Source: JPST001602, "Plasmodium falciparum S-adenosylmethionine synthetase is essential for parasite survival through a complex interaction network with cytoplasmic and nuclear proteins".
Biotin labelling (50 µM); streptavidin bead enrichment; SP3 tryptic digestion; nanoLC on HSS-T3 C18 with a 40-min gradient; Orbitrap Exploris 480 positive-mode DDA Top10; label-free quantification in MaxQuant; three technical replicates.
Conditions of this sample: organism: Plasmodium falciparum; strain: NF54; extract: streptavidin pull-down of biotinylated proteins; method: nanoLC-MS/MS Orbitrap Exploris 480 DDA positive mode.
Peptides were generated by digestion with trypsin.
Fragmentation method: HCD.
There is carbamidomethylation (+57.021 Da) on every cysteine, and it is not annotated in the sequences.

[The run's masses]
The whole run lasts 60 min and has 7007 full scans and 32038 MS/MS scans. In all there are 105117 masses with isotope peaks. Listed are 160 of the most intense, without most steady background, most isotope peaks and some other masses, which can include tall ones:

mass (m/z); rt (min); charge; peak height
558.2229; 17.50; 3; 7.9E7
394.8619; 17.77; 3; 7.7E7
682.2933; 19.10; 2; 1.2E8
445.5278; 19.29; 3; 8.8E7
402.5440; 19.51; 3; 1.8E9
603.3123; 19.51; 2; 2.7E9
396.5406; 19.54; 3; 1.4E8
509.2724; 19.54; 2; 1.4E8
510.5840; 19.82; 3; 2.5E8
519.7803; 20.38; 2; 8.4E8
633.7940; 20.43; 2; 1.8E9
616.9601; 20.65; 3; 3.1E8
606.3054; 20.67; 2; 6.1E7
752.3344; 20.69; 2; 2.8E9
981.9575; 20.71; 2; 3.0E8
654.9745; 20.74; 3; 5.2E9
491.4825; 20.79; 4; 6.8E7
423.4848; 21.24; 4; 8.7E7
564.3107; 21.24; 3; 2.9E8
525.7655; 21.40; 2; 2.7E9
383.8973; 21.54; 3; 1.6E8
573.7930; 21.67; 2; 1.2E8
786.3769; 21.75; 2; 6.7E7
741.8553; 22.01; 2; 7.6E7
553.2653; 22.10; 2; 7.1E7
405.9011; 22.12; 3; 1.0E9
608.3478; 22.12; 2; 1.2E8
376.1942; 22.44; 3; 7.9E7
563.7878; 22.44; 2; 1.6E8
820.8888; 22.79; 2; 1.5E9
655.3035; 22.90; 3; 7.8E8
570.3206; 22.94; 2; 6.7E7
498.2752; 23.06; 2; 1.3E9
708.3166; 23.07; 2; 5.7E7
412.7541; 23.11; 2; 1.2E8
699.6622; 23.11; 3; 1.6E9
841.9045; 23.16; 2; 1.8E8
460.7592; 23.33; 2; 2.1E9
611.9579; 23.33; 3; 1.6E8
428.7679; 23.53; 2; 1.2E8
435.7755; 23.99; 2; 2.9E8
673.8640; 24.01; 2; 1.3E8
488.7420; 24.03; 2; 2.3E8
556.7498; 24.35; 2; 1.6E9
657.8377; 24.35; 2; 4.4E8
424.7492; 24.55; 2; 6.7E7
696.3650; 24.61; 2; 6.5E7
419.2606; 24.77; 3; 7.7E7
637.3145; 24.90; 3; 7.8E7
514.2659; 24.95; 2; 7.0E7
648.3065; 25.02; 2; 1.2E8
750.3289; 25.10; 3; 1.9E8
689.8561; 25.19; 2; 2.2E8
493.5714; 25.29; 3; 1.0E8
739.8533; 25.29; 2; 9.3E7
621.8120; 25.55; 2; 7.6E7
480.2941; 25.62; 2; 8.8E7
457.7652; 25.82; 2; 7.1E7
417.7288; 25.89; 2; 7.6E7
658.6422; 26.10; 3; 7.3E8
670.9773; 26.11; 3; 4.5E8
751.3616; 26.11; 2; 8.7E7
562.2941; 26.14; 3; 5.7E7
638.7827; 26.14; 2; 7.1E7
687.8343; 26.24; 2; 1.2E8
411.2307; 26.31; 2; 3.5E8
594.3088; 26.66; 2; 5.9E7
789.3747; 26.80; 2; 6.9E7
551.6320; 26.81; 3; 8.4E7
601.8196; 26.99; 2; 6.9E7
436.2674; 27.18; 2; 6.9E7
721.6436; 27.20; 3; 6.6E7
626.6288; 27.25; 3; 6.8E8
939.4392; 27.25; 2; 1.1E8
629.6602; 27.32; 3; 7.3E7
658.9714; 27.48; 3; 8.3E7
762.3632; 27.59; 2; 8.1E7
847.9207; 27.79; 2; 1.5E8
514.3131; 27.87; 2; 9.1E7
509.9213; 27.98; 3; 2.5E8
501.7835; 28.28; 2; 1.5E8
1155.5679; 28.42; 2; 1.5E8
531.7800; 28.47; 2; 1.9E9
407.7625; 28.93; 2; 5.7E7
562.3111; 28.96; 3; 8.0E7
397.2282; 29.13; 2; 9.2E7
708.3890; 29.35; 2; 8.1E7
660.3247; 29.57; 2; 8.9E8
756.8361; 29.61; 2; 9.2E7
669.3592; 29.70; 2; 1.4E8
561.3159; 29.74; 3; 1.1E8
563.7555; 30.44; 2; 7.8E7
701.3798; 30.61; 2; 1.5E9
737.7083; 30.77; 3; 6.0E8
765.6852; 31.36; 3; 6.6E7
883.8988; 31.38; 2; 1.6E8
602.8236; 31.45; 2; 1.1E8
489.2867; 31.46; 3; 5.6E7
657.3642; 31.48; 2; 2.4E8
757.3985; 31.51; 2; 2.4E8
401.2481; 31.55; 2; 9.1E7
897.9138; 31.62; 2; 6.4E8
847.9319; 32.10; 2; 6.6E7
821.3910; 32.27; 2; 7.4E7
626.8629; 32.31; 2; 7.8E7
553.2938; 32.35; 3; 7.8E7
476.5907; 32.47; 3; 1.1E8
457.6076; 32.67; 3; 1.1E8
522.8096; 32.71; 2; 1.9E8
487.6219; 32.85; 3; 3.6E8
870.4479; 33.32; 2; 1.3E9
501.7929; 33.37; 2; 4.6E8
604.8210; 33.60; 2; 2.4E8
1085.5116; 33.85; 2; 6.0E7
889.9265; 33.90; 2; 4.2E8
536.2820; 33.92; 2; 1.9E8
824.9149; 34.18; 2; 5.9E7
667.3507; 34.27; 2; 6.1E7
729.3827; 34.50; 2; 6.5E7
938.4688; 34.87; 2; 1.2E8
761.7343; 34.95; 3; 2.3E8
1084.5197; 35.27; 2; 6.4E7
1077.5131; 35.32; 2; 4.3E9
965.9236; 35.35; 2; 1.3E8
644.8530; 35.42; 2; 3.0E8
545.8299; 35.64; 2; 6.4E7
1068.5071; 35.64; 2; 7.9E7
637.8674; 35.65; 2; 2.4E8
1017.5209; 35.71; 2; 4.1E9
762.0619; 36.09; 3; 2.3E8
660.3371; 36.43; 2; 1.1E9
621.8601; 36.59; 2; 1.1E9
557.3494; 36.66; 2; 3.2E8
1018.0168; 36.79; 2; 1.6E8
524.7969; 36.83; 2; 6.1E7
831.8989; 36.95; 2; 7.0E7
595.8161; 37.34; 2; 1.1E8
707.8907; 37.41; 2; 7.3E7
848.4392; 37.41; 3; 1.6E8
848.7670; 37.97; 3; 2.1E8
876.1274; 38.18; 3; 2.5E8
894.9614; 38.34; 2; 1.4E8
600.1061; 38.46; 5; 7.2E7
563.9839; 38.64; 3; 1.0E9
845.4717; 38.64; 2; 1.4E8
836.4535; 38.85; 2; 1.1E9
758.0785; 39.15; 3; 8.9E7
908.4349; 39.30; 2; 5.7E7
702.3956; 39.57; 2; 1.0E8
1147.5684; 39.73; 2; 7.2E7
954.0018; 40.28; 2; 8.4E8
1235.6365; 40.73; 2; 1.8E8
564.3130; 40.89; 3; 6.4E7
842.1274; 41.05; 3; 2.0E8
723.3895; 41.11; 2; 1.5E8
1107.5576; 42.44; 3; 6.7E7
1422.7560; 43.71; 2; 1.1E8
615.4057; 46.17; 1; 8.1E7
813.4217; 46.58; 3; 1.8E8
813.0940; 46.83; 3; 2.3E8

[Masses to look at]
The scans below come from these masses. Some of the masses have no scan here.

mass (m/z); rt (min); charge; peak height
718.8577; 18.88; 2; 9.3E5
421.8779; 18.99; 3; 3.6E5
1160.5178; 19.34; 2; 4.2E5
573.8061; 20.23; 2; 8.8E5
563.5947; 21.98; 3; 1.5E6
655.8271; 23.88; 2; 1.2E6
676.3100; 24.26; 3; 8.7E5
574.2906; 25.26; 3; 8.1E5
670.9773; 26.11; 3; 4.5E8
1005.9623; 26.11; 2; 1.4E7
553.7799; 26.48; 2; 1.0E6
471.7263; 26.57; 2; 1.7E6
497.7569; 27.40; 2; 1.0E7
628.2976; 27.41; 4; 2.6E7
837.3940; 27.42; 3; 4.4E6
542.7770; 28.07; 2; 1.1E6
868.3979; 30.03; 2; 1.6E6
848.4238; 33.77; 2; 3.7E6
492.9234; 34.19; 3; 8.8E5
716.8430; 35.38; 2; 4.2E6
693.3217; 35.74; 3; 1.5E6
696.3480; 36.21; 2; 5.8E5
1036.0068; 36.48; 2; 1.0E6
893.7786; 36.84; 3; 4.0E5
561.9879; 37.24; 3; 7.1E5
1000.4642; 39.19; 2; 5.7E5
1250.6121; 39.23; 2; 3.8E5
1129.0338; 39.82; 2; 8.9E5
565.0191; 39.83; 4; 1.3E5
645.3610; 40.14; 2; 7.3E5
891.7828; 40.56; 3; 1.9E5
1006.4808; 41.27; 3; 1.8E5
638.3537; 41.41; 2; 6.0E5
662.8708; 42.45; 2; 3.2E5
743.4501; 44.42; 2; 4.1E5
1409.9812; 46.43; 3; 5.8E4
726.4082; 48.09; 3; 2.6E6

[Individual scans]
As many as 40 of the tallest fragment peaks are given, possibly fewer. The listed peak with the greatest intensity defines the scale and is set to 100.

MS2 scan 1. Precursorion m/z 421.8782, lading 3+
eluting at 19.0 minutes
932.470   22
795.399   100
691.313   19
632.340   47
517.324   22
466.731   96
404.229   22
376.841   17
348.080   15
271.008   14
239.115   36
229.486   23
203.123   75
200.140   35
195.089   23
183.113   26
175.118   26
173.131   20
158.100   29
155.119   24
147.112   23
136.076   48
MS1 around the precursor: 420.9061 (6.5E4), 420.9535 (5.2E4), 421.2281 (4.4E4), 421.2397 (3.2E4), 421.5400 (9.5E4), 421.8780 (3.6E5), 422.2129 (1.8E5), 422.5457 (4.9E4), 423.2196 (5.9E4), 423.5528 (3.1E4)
ID: MVTHYDIQTR
Estimated confidence: confident
Matched peaks:
mz,ion
175.118,y1
404.229,y3
632.340,y5
795.399,y6
932.470,y7
466.731,y7^2+
203.123,a2
239.115,int. TH
136.076,imm. Y

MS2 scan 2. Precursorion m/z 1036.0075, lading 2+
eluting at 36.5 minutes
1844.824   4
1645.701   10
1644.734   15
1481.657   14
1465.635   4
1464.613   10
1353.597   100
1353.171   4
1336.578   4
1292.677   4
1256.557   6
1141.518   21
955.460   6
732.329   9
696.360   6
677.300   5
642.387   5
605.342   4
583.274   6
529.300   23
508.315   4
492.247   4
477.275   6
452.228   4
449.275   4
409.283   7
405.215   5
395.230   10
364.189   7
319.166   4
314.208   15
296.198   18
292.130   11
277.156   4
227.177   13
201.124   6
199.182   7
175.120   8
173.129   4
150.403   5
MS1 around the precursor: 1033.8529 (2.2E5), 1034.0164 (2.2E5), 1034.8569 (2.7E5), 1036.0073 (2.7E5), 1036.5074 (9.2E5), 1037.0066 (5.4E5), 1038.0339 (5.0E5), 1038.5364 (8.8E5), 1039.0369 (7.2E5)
ID: ILSLYQPDGECVLMNYR
Estimated confidence: confident
Matched peaks:
mz,ion
175.120,y1
452.228,y3
583.274,y4
696.360,y5
955.460,y7
1141.518,y9
1256.557,y10
1353.597,y11
677.300,y11^2+
1481.657,y12
1644.734,y13
1844.824,y15
227.177,b2
314.208,b3
1336.578,y11-NH3
1464.613,y12-NH3
732.329,y12-H2O^2+
296.198,b3-H2O
409.283,b4-H2O
199.182,a2
173.129,int. LS-CO
201.124,int. LS
277.156,int. LY
292.130,int. YQ
364.189,int. SLY
405.215,int. LYQ
477.275,int. LSLY
492.247,int. SLYQ

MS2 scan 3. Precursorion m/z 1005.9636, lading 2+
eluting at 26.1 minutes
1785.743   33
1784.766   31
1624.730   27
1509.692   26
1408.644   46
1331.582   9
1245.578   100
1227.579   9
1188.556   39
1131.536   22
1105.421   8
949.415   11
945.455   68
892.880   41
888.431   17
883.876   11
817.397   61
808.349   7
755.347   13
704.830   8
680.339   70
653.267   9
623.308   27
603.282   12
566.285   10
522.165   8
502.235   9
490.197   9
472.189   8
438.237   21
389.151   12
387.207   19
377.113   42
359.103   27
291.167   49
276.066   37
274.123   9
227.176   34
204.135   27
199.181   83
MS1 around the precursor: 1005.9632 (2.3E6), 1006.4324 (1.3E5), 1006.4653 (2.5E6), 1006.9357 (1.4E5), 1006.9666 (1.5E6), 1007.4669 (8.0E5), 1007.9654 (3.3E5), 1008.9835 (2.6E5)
ID: IICDTYGGWGAHGGGAFSGK
Estimated confidence: confident
Matched peaks:
mz,ion
204.135,y2
291.167,y3
438.237,y4
680.339,y8
817.397,y9
888.431,y10
945.455,y11
1131.536,y12
1188.556,y13
1245.578,y14
1408.644,y15
704.830,y15^2+
1509.692,y16
755.347,y16^2+
1624.730,y17
892.880,y18^2+
949.415,y19^2+
227.176,b2
387.207,b3
502.235,b4
603.282,b5
1331.582,b12
1227.579,y14-H2O
883.876,y18-H2O^2+
199.181,a2
274.123,int. IC
276.066,int. CD
359.103,int. CDT-H2O
377.113,int. CDT
389.151,int. ICD
490.197,int. ICDT

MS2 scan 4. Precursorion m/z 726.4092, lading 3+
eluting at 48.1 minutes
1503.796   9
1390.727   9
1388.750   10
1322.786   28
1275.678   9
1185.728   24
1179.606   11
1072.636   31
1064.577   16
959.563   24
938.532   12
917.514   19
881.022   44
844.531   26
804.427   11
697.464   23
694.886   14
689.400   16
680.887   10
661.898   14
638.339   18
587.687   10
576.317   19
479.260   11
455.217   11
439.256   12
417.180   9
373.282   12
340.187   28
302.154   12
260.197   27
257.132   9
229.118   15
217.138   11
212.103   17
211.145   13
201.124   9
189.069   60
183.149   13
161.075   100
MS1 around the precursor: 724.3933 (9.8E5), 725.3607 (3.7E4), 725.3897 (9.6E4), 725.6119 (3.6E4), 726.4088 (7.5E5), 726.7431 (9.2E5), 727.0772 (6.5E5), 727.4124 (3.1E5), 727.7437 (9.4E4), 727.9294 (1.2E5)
ID: GMLDPLEVHLLDFPNIIIK
Estimated confidence: confident
Matched peaks:
mz,ion
260.197,y2
373.282,y3
697.464,y6
844.531,y7
959.563,y8
1072.636,y9
1185.728,y10
1322.786,y11
661.898,y11^2+
881.022,y15^2+
938.532,y16^2+
189.069,b2
302.154,b3
417.180,b4
161.075,a2
183.149,int. PL-CO
201.124,int. LD-CO
211.145,int. PL
212.103,int. PN
229.118,int. LD
340.187,int. PLE
439.256,int. LDPL
455.217,int. DPLE
479.260,int. LEVH
576.317,int. PLEVH
689.400,int. PLEVHL

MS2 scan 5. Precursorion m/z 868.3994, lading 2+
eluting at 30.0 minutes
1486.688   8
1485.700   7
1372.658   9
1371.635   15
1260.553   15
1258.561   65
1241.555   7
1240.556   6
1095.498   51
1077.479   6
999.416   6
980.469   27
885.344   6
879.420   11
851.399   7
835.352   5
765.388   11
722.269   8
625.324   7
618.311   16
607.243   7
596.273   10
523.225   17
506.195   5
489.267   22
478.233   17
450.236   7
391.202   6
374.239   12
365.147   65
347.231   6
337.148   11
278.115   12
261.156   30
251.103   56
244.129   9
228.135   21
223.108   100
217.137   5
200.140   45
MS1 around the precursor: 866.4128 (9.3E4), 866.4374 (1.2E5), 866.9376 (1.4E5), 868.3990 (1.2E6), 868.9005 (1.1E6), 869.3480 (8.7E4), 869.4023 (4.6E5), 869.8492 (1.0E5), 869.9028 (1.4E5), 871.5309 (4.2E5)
ID: SYNLYDTNFEDINK
Estimated confidence: confident
Matched peaks:
mz,ion
261.156,y2
374.239,y3
489.267,y4
618.311,y5
765.388,y6
879.420,y7
980.469,y8
1095.498,y9
1258.561,y10
1371.635,y11
1485.700,y12
251.103,b2
365.147,b3
478.233,b4
244.129,y2-NH3
1077.479,y9-H2O
1240.556,y10-H2O
223.108,a2
337.148,a3
450.236,a4
200.140,int. NL-CO
228.135,int. NL
278.115,int. YN
391.202,int. YNL
1241.555,y10-H2O isotope

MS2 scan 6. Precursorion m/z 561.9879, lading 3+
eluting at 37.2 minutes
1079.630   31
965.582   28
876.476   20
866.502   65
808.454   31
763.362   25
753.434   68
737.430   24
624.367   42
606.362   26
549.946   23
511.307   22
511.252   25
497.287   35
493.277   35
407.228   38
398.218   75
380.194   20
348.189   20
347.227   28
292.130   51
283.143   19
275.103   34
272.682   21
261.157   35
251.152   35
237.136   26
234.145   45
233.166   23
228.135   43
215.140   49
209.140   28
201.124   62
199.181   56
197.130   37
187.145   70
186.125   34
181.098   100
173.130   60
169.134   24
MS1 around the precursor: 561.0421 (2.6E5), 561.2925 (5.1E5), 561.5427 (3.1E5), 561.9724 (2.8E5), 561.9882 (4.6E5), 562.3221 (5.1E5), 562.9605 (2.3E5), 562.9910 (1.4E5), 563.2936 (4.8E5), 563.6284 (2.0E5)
ID: YQSLINVIEIHINK
Estimated confidence: confident
Matched peaks:
mz,ion
261.157,y2
511.307,y4
753.434,y6
866.502,y7
965.582,y8
1079.630,y9
292.130,b2
275.103,b2-NH3
380.194,int. EIH
493.277,int. IEIH

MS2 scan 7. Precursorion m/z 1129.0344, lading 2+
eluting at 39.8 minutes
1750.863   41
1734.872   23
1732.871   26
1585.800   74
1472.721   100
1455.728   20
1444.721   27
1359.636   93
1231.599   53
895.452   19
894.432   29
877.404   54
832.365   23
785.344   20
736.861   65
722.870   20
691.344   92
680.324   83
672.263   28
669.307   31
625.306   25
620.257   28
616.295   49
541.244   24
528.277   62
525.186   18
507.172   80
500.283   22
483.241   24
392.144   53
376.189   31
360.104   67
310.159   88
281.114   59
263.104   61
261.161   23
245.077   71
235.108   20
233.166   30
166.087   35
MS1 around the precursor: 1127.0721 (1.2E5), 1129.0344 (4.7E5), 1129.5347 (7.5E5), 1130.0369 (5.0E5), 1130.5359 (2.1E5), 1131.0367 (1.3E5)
ID: KGENVYGEK[+226.0776]QILFDEDF
Estimated confidence: fairly confident
Matched peaks:
mz,ion
166.087,y1
281.114,y2
525.186,y4
672.263,y5
785.344,y6
528.277,b5
691.344,b6
877.404,b8
1231.599,b9
616.295,b9^2+
1359.636,b10
680.324,b10^2+
1472.721,b11
736.861,b11^2+
1585.800,b12
1732.871,b13
263.104,y2-H2O
392.144,y3-H2O
507.172,y4-H2O
500.283,a5
1444.721,a11
233.166,int. LF-CO
245.077,int. DE
261.161,int. LF
360.104,int. DED
376.189,int. LFD
483.241,int. K[+226.0776]Q
541.244,int. GEK[+226.0776]
669.307,int. GEK[+226.0776]Q

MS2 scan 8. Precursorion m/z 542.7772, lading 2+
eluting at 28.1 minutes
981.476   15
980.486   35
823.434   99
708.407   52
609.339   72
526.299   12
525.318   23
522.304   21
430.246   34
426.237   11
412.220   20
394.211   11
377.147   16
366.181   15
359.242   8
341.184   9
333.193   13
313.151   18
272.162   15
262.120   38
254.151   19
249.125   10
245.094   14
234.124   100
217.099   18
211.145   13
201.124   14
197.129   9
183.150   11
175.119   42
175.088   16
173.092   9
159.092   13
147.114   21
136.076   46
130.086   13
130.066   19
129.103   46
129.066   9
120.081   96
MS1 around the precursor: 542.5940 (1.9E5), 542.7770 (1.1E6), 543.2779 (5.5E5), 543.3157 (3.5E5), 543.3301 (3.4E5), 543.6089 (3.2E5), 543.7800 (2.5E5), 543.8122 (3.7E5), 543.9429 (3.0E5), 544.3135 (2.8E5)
ID: NFDVSYIAR
Estimated confidence: confident
Matched peaks:
mz,ion
175.119,y1
359.242,y3
522.304,y4
609.339,y5
708.407,y6
823.434,y7
412.220,y7^2+
262.120,b2
377.147,b3
245.094,b2-NH3
234.124,a2
120.081,imm. F
136.076,imm. Y

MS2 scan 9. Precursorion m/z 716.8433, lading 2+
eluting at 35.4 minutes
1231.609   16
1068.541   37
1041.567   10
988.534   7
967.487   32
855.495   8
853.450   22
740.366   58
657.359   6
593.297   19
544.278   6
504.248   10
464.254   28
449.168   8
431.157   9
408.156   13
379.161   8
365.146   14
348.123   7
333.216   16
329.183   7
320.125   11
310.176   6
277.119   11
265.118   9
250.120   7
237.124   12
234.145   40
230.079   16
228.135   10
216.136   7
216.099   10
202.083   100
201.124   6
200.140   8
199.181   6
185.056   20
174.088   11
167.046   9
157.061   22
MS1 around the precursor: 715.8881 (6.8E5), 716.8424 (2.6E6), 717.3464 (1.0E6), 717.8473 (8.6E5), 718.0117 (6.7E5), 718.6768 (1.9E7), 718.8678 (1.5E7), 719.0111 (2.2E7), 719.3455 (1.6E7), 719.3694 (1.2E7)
ID: SNYTNIFEMVSK
Estimated confidence: confident
Matched peaks:
mz,ion
234.145,y2
333.216,y3
464.254,y4
593.297,y5
740.366,y6
853.450,y7
967.487,y8
1068.541,y9
1231.609,y10
202.083,b2
365.146,b3
216.136,y2-H2O
185.056,b2-NH3
348.123,b3-NH3
449.168,b4-NH3
174.088,a2
200.140,int. NI-CO
216.099,int. TN
228.135,int. NI
237.124,int. YT-CO
265.118,int. YT
277.119,int. FE
329.183,int. TNI
379.161,int. NYT
408.156,int. FEM
504.248,int. NIFE

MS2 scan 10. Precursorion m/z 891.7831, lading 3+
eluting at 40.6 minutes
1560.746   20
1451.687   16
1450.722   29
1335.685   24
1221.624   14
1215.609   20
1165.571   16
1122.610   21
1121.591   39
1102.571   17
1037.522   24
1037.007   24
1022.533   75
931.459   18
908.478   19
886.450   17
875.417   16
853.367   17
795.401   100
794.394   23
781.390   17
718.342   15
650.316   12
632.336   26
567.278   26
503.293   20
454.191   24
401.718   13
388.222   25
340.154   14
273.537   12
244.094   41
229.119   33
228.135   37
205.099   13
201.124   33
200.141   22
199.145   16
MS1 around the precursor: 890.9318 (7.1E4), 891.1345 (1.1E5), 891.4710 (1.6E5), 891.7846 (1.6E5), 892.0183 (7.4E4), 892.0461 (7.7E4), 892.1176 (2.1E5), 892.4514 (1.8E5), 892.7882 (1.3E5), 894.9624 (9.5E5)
ID: QDLNIQNIFHDDVVNIYETNIR
Estimated confidence: fairly confident
Matched peaks:
mz,ion
503.293,y4
632.336,y5
795.401,y6
908.478,y7
1022.533,y8
1121.591,y9
1335.685,y11
1450.722,y12
794.394,y13^2+
1215.609,y20^2+
244.094,b2
1037.007,y17-NH3^2+
340.154,b3-NH3
454.191,b4-NH3
567.278,b5-NH3
718.342,b12-H2O^2+
931.459,b16-NH3^2+
199.145,int. VV
200.141,int. LN-CO
201.124,int. DL-CO
228.135,int. LN
229.119,int. DL

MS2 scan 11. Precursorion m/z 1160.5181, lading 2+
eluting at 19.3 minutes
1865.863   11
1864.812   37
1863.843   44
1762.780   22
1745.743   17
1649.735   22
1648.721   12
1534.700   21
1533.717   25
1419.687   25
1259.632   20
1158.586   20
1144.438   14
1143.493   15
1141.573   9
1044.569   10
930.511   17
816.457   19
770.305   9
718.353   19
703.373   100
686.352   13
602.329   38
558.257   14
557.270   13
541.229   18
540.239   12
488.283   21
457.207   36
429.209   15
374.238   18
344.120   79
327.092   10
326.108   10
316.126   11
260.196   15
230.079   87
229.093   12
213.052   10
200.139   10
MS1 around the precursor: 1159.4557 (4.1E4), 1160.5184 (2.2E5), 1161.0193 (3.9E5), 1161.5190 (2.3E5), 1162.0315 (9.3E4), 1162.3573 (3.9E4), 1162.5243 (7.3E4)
ID: NDNITNDNCTNNNITNNNIK
Estimated confidence: confident
Matched peaks:
mz,ion
260.196,y2
374.238,y3
488.283,y4
602.329,y5
703.373,y6
816.457,y7
930.511,y8
1158.586,y10
1259.632,y11
1419.687,y12
1533.717,y13
1648.721,y14
1762.780,y15
1863.843,y16
230.079,b2
344.120,b3
457.207,b4
558.257,b5
686.352,y6-NH3
1141.573,y10-NH3
1745.743,y15-NH3
213.052,b2-NH3
326.108,b3-H2O
327.092,b3-NH3
540.239,b5-H2O
541.229,b5-NH3
770.305,b7-NH3
1144.438,b10-H2O
316.126,a3
429.209,a4
229.093,int. NN
1649.735,y14 isotope

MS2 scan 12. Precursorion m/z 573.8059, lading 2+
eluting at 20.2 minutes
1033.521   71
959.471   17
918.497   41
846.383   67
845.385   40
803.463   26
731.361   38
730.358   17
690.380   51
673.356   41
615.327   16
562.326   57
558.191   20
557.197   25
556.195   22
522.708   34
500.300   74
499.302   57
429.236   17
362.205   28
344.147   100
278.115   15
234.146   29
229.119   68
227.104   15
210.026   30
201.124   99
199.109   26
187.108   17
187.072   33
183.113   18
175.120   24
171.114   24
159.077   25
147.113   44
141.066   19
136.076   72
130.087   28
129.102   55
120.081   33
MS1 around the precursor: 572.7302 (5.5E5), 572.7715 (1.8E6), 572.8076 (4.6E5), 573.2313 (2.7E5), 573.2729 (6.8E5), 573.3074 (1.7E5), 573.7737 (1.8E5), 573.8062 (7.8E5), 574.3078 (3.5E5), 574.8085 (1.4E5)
ID: IDDIQSIQSK
Estimated confidence: confident
Matched peaks:
mz,ion
147.113,y1
234.146,y2
362.205,y3
562.326,y5
690.380,y6
803.463,y7
918.497,y8
1033.521,y9
229.119,b2
344.147,b3
129.102,y1-H2O
130.087,y1-NH3
673.356,y6-NH3
201.124,a2

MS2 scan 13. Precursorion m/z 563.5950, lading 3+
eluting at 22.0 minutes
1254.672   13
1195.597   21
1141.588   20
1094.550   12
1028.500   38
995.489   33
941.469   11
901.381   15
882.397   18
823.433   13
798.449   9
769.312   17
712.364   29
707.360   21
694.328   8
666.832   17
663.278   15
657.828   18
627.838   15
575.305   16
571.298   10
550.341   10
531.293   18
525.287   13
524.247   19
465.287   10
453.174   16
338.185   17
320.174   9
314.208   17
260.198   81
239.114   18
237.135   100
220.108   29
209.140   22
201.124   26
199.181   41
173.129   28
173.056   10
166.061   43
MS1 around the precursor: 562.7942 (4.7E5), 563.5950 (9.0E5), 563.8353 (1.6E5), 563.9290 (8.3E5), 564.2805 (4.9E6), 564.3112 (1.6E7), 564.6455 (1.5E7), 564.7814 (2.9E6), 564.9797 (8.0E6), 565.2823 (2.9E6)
ID: DVHDNLGNNSVDFSR
Estimated confidence: tentative
Matched peaks:
mz,ion
524.247,y4
694.328,b6
Probable co-eluting peptide: VHTVLISTQHAEDIK, 3+, precursor 564.31. Ions: b2 237.135, y2 260.198, b3 338.185, y5 575.305, y6 712.364, y8 941.469, y9 1028.500, y10 1141.588, y11 1254.672

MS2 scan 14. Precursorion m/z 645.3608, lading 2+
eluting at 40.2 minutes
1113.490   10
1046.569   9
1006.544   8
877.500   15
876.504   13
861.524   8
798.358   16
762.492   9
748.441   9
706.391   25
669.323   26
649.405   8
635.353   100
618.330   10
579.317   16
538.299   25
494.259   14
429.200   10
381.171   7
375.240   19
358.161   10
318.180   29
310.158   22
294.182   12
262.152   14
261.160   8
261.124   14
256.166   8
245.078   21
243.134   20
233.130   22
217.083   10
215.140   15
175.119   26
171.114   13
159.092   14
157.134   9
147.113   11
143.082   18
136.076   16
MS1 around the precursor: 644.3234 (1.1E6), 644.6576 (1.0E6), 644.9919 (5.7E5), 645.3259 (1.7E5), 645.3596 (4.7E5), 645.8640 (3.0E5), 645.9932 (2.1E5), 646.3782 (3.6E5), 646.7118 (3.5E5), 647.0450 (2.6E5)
ID: DEIAILFNNLK
Estimated confidence: confident
Matched peaks:
mz,ion
147.113,y1
635.353,y5
318.180,y5^2+
748.441,y6
861.524,y7
245.078,b2
358.161,b3
429.200,b4
618.330,y5-NH3
217.083,a2

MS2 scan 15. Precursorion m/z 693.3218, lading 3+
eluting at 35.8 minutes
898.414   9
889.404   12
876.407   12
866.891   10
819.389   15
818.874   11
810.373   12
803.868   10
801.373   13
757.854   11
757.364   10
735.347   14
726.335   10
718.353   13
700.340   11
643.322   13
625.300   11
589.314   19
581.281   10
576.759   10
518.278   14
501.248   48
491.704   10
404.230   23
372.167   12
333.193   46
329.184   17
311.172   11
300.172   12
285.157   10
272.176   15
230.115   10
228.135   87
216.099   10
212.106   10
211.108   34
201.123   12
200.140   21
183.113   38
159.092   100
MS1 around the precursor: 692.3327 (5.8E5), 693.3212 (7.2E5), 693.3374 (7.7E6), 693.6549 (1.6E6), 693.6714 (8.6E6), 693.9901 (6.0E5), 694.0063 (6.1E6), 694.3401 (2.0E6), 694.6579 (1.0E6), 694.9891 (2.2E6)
ID: no confident match

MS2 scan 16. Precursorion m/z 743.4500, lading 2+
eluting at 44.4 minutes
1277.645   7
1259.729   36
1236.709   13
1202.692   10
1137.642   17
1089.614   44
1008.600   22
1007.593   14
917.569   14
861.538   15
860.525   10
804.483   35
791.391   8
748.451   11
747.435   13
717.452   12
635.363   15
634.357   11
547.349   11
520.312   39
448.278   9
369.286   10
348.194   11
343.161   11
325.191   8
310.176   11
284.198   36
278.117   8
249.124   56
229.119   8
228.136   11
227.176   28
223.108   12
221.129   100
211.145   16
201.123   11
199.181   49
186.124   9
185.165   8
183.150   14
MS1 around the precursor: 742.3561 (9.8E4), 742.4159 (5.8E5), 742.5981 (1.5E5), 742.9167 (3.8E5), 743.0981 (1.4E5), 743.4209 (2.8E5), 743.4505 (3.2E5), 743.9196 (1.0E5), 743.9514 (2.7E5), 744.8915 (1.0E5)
ID: LLGLGDISGLVSTIK
Estimated confidence: confident
Matched peaks:
mz,ion
448.278,y4
547.349,y5
717.452,y7
804.483,y8
917.569,y9
1089.614,y11
1202.692,y12
1259.729,y13
227.176,b2
284.198,b3
199.181,a2
228.136,int. GLG
343.161,int. GLGD
Probable co-eluting peptide: TFVEFILNPLYK, 2+, precursor 742.42. Ions: b2 249.124, y2 310.176, b3 348.194, y4 520.312, y5 634.357, y7 860.525, y8 1007.593

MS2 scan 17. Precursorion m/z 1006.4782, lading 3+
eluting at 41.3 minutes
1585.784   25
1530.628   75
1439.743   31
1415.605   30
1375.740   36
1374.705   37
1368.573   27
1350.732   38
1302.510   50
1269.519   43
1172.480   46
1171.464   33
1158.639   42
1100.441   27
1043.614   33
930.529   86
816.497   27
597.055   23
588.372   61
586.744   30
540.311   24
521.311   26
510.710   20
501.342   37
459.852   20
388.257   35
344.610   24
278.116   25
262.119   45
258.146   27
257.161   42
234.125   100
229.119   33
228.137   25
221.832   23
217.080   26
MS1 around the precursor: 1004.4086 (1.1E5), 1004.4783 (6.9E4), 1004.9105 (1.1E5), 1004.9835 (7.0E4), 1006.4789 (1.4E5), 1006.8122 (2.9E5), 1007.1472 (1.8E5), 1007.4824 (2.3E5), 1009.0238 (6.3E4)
ID: NFDDNDEHLAMIDIDTDINDISLIQK
Estimated confidence: confident
Matched peaks:
mz,ion
388.257,y3
501.342,y4
588.372,y5
816.497,y7
930.529,y8
1043.614,y9
1158.639,y10
1374.705,y12
262.119,b2
1100.441,b9
1171.464,b10
1302.510,b11
1415.605,b12
1530.628,b13
257.161,y2-H2O
258.146,y2-NH3
1585.784,y14-NH3
234.125,a2
228.137,int. IN
229.119,int. ID

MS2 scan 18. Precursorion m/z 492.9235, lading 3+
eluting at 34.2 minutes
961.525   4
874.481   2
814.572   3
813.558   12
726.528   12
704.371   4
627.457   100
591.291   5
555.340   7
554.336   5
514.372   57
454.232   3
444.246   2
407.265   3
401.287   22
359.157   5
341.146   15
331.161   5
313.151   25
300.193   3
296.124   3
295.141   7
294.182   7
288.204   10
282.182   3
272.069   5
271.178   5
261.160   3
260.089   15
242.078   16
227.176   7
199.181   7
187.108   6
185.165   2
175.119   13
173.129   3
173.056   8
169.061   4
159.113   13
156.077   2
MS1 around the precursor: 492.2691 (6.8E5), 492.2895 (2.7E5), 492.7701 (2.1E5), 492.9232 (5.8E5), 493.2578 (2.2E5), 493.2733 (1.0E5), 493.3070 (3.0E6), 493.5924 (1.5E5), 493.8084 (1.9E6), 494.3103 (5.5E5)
ID: ECILSGLLSHYGK
Estimated confidence: fairly confident
Matched peaks:
mz,ion
591.291,y5
704.371,y6
874.481,y8
961.525,y9
187.108,y2-NH3
272.069,b2-H2O
Probable co-eluting peptide: GDSVILILR, 2+, precursor 493.31. Ions: b2 173.056, y1 175.119, b3 260.089, y2 288.204, b4 359.157, y3 401.287, y4 514.372, y5 627.457, y6 726.528, y7 813.558

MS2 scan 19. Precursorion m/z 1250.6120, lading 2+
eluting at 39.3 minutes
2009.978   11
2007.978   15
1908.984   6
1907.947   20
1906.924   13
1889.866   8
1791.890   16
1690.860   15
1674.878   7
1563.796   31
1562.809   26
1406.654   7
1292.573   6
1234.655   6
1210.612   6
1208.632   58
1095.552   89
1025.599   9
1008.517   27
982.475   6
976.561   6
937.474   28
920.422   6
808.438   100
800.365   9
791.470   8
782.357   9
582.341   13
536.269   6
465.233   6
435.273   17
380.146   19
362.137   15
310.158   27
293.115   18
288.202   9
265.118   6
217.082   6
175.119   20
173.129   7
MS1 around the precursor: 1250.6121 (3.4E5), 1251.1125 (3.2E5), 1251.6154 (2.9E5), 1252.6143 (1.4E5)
ID: YESITDTQK[+226.0776]LSAEPEFFIR
Estimated confidence: fairly confident
Matched peaks:
mz,ion
175.119,y1
288.202,y2
435.273,y3
582.341,y4
808.438,y6
937.474,y7
1008.517,y8
1095.552,y9
1208.632,y10
1562.809,y11
1690.860,y12
1791.890,y13
1906.924,y14
2007.978,y15
293.115,b2
380.146,b3
1292.573,b9
782.357,b12^2+
362.137,b3-H2O
265.118,a2
217.082,int. ES

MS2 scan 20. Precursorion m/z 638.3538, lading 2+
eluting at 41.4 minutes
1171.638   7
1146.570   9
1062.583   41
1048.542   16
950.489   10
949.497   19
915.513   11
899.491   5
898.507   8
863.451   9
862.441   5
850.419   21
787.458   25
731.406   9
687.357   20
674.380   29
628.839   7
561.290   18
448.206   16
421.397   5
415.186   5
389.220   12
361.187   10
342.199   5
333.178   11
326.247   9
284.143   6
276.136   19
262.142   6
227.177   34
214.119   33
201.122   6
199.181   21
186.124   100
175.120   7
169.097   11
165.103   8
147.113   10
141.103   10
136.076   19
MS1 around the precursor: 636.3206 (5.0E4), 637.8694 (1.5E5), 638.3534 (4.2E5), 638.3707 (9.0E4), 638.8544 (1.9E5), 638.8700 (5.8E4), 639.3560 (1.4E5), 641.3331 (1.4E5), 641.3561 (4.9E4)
ID: NVFQILLDADK
Estimated confidence: confident
Matched peaks:
mz,ion
147.113,y1
262.142,y2
333.178,y3
448.206,y4
561.290,y5
674.380,y6
787.458,y7
915.513,y8
1062.583,y9
214.119,b2
361.187,b3
186.124,a2
199.181,int. IL-CO
227.177,int. IL
276.136,int. FQ
389.220,int. FQI
415.186,int. LDAD

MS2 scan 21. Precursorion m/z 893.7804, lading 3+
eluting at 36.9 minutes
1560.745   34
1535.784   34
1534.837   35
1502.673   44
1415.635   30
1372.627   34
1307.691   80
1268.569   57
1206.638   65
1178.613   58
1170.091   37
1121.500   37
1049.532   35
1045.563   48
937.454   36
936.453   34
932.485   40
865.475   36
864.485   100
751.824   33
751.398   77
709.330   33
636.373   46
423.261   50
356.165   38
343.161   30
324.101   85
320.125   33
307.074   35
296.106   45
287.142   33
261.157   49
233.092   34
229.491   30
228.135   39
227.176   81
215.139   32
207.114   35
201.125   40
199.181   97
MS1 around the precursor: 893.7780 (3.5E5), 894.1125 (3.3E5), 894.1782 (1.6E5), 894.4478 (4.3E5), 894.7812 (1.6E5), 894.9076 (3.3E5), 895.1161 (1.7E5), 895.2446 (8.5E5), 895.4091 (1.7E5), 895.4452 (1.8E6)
ID: YCSLQNEHLNITNDIIDNVYLK
Estimated confidence: fairly confident
Matched peaks:
mz,ion
423.261,y3
636.373,y5
751.398,y6
864.485,y7
1206.638,y10
1307.691,y11
1178.613,y20^2+
324.101,b2
1372.627,b11
1170.091,y20-NH3^2+
296.106,a2
343.161,int. NDI

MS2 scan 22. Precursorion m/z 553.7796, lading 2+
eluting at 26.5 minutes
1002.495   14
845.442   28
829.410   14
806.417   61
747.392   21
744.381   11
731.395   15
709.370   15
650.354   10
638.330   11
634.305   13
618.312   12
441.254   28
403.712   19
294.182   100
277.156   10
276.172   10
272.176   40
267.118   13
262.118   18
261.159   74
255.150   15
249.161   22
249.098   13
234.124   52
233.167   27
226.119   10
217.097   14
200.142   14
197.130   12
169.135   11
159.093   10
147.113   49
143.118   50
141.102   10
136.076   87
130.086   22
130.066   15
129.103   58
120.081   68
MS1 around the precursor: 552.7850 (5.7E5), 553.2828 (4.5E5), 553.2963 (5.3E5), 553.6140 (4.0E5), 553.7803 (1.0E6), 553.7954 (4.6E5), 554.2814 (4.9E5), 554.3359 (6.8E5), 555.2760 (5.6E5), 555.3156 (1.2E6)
ID: NFNLDEINK
Estimated confidence: confident
Matched peaks:
mz,ion
147.113,y1
261.159,y2
618.312,y5
731.395,y6
845.442,y7
262.118,b2
129.103,y1-H2O
130.086,y1-NH3
234.124,a2
120.081,imm. F

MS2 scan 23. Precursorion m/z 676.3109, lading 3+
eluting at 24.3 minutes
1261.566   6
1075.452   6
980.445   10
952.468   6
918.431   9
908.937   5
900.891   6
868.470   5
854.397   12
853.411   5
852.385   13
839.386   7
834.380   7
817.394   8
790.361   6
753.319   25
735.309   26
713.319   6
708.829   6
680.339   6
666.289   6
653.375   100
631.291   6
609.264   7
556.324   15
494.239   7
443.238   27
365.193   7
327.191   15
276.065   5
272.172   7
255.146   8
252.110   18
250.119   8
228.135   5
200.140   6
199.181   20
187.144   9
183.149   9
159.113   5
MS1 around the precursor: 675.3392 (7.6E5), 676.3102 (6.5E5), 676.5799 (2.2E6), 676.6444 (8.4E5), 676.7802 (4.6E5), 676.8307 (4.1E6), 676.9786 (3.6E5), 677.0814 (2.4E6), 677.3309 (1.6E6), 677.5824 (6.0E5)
ID: IICDTYGGW[+15.9949]GAHGGGAFSGK
Estimated confidence: doubtful
Matched peaks:
mz,ion
680.339,y8
817.394,y9
1261.566,y14
631.291,y14^2+
900.891,y18^2+
199.181,a2

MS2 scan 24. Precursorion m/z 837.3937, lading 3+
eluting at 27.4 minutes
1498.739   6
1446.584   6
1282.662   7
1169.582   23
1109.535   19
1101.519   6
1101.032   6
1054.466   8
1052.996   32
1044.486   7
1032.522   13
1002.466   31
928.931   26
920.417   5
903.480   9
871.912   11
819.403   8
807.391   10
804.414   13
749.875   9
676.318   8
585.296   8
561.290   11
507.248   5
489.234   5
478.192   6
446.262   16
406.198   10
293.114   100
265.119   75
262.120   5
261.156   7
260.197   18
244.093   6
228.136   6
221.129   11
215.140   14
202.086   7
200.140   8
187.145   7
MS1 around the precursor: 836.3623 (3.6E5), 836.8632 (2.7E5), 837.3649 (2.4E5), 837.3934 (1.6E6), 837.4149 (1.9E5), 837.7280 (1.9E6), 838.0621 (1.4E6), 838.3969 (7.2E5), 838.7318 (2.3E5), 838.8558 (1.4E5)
ID: YELTFNEDSEIHEVKDDGEIK
Estimated confidence: confident
Matched peaks:
mz,ion
260.197,y2
446.262,y4
561.290,y5
676.318,y6
804.414,y7
903.480,y8
1032.522,y9
1169.582,y10
585.296,y10^2+
1282.662,y11
1498.739,y13
749.875,y13^2+
807.391,y14^2+
871.912,y15^2+
928.931,y16^2+
1002.466,y17^2+
1052.996,y18^2+
1109.535,y19^2+
293.114,b2
406.198,b3
507.248,b4
920.417,y16-NH3^2+
1044.486,y18-NH3^2+
489.234,b4-H2O
265.119,a2
187.145,int. LT-CO
215.140,int. LT
244.093,int. NE
262.120,int. FN

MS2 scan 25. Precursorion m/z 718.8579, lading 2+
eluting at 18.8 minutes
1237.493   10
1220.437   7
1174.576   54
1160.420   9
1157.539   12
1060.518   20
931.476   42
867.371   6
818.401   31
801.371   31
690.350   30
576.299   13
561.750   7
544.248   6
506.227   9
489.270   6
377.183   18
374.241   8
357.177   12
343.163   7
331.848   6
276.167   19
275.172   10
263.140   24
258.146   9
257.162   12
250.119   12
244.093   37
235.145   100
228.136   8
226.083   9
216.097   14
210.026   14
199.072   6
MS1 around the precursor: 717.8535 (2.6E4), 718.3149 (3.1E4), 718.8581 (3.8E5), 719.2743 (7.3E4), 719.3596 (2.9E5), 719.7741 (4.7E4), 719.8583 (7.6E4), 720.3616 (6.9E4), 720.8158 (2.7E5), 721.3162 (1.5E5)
ID: YVNELQNSDVQK
Estimated confidence: confident
Matched peaks:
mz,ion
275.172,y2
374.241,y3
489.270,y4
576.299,y5
690.350,y6
818.401,y7
931.476,y8
1060.518,y9
1174.576,y10
263.140,b2
377.183,b3
506.227,b4
257.162,y2-H2O
258.146,y2-NH3
801.371,y7-NH3
1157.539,y10-NH3
235.145,a2
216.097,int. NE-CO
226.083,int. NE-H2O
228.136,int. VQ
244.093,int. NE
343.163,int. VNE
357.177,int. NEL

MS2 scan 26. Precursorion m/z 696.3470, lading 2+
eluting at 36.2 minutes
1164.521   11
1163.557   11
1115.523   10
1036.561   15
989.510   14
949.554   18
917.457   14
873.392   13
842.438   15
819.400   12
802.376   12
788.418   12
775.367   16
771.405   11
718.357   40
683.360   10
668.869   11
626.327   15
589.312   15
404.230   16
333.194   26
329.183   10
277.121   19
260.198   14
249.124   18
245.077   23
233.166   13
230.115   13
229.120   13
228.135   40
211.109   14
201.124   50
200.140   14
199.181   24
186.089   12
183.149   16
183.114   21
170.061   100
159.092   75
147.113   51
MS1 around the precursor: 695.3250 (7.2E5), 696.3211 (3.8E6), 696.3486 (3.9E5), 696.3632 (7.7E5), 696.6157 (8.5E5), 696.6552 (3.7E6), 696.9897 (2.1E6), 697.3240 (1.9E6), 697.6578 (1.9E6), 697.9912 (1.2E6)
ID: DLSSFAFNSYIK
Estimated confidence: confident
Matched peaks:
mz,ion
147.113,y1
260.198,y2
771.405,y6
842.438,y7
989.510,y8
229.120,b2
211.109,b2-H2O
201.124,a2

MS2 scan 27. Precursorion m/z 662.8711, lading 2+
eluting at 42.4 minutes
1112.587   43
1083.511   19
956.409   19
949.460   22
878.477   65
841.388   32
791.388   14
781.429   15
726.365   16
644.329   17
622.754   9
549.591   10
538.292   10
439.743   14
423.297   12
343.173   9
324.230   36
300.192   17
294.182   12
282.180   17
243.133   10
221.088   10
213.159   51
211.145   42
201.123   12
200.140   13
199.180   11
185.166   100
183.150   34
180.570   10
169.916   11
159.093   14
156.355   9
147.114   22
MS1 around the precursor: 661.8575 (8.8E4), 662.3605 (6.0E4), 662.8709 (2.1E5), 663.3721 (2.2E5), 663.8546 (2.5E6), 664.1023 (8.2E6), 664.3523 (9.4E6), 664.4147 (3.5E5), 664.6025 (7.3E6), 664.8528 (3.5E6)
ID: IVSFPSWTLFK
Estimated confidence: confident
Matched peaks:
mz,ion
147.114,y1
294.182,y2
781.429,y6
878.477,y7
439.743,y7^2+
1112.587,y9
213.159,b2
300.192,b3
282.180,b3-H2O
185.166,a2
159.093,imm. W

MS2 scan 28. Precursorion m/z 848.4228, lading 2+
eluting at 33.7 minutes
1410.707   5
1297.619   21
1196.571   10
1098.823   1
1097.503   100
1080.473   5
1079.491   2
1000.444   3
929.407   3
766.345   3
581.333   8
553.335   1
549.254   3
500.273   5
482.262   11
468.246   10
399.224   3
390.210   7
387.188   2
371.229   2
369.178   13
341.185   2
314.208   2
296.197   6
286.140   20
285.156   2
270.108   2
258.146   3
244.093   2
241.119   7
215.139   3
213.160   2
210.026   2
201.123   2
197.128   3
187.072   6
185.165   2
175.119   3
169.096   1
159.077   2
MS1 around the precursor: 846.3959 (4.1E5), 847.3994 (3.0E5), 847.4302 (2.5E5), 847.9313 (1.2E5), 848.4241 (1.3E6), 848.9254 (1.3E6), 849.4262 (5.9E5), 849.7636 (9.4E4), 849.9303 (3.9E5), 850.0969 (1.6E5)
ID: VVAETVLYDESDDIK
Estimated confidence: tentative
Matched peaks:
mz,ion
1097.503,y9
549.254,y9^2+
1196.571,y10
1297.619,y11
399.224,b4
500.273,b5
1079.491,y9-H2O
1080.473,y9-NH3
482.262,b5-H2O
581.333,b6-H2O
371.229,a4
185.165,int. VL-CO
201.123,int. TV
213.160,int. VL
296.197,int. TVL-H2O
314.208,int. TVL

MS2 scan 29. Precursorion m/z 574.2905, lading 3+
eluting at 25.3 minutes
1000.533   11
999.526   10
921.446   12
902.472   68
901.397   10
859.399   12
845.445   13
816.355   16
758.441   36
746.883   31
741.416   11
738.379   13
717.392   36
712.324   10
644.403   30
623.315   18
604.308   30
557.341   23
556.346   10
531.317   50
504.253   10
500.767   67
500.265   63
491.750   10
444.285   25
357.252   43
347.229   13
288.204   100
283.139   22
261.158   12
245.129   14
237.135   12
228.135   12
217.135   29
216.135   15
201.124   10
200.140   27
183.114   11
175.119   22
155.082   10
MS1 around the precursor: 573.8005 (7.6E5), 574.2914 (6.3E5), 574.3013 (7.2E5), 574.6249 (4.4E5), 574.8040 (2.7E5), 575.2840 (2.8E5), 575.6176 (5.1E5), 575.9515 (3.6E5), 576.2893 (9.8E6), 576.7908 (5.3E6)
ID: SKQENDNFNISSPLK
Estimated confidence: confident
Matched peaks:
mz,ion
357.252,y3
444.285,y4
531.317,y5
644.403,y6
758.441,y7
216.135,b2
816.355,b7
741.416,y7-NH3

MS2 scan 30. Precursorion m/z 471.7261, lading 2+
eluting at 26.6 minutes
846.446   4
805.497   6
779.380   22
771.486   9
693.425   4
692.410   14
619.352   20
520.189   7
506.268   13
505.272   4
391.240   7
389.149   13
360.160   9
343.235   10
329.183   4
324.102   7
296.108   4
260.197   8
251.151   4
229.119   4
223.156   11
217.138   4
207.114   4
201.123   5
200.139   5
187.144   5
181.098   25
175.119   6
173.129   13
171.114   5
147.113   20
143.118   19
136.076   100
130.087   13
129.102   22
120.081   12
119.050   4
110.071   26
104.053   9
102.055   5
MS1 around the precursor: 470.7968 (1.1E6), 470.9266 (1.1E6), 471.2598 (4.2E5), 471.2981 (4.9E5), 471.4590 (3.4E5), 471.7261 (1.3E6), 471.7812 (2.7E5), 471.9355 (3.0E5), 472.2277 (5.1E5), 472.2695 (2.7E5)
ID: YCIDMIK
Estimated confidence: confident
Matched peaks:
mz,ion
147.113,y1
260.197,y2
391.240,y3
506.268,y4
619.352,y5
779.380,y6
324.102,b2
129.102,y1-H2O
130.087,y1-NH3
296.108,a2
201.123,int. ID-CO
229.119,int. ID
360.160,int. IDM
389.149,int. CID
520.189,int. CIDM
104.053,imm. M
136.076,imm. Y

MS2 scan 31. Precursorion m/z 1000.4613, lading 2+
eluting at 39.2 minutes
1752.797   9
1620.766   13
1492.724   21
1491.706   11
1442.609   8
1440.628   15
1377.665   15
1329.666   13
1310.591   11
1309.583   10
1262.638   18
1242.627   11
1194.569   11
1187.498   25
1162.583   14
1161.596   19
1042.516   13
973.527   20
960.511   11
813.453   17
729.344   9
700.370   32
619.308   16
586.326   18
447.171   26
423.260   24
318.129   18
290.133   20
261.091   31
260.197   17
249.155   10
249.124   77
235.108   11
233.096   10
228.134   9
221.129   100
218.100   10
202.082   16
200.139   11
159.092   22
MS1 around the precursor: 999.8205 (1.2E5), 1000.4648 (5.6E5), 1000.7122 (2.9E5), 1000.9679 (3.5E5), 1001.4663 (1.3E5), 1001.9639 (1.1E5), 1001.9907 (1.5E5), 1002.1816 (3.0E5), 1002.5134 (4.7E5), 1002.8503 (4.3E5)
ID: TFMENDTSNFLNYYLK
Estimated confidence: confident
Matched peaks:
mz,ion
260.197,y2
423.260,y3
586.326,y4
700.370,y5
813.453,y6
960.511,y7
1161.596,y9
1262.638,y10
1377.665,y11
1491.706,y12
1620.766,y13
249.124,b2
221.129,a2
200.139,int. LN-CO
202.082,int. SN
228.134,int. LN
233.096,int. ME-CO
261.091,int. ME

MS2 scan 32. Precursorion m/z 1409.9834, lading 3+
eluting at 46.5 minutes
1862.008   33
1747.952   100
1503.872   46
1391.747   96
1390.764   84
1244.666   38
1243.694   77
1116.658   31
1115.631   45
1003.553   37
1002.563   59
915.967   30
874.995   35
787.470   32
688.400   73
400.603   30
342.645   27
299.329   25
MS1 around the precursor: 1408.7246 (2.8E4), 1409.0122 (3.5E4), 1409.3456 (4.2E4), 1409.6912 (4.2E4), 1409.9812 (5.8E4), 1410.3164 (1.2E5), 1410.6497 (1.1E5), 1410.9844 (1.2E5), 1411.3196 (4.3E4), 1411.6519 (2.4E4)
ID: YNSNTSPCEENTSNDFNYTQNPFLFQLNTVSNILNK
Estimated confidence: fairly confident
Matched peaks:
mz,ion
688.400,y6
787.470,y7
1002.563,y9
1115.631,y10
1243.694,y11
1390.764,y12
1503.872,y13
1747.952,y15
1862.008,y16

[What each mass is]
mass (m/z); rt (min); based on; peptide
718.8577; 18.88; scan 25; YVNELQNSDVQK
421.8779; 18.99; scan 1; MVTHYDIQTR
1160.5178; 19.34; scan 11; NDNITNDNCTNNNITNNNIK
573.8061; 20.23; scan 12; IDDIQSIQSK
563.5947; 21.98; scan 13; DVHDNLGNNSVDFSR (uncertain)
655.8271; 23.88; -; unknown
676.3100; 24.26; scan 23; IICDTYGGW[+15.9949]GAHGGGAFSGK (only a guess)
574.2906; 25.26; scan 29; SKQENDNFNISSPLK
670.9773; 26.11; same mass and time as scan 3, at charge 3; IICDTYGGWGAHGGGAFSGK
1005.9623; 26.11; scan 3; IICDTYGGWGAHGGGAFSGK
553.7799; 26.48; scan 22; NFNLDEINK
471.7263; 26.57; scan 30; YCIDMIK
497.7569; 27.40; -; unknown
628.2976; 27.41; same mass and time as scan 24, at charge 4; YELTFNEDSEIHEVKDDGEIK
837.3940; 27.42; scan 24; YELTFNEDSEIHEVKDDGEIK
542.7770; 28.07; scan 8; NFDVSYIAR
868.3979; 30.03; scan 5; SYNLYDTNFEDINK
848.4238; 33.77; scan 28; VVAETVLYDESDDIK (uncertain)
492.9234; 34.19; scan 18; ECILSGLLSHYGK
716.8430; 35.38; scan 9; SNYTNIFEMVSK
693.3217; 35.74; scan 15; unknown
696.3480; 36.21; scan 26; DLSSFAFNSYIK
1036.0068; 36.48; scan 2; ILSLYQPDGECVLMNYR
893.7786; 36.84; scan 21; YCSLQNEHLNITNDIIDNVYLK
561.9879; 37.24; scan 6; YQSLINVIEIHINK
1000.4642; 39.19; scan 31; TFMENDTSNFLNYYLK
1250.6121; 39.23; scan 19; YESITDTQK[+226.0776]LSAEPEFFIR
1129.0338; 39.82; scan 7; KGENVYGEK[+226.0776]QILFDEDF
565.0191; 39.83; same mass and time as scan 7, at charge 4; KGENVYGEK[+226.0776]QILFDEDF
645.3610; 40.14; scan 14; DEIAILFNNLK
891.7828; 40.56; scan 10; QDLNIQNIFHDDVVNIYETNIR
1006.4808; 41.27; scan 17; NFDDNDEHLAMIDIDTDINDISLIQK
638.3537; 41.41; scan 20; NVFQILLDADK
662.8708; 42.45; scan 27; IVSFPSWTLFK
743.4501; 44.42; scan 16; LLGLGDISGLVSTIK
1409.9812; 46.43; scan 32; YNSNTSPCEENTSNDFNYTQNPFLFQLNTVSNILNK
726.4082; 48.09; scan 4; GMLDPLEVHLLDFPNIIIK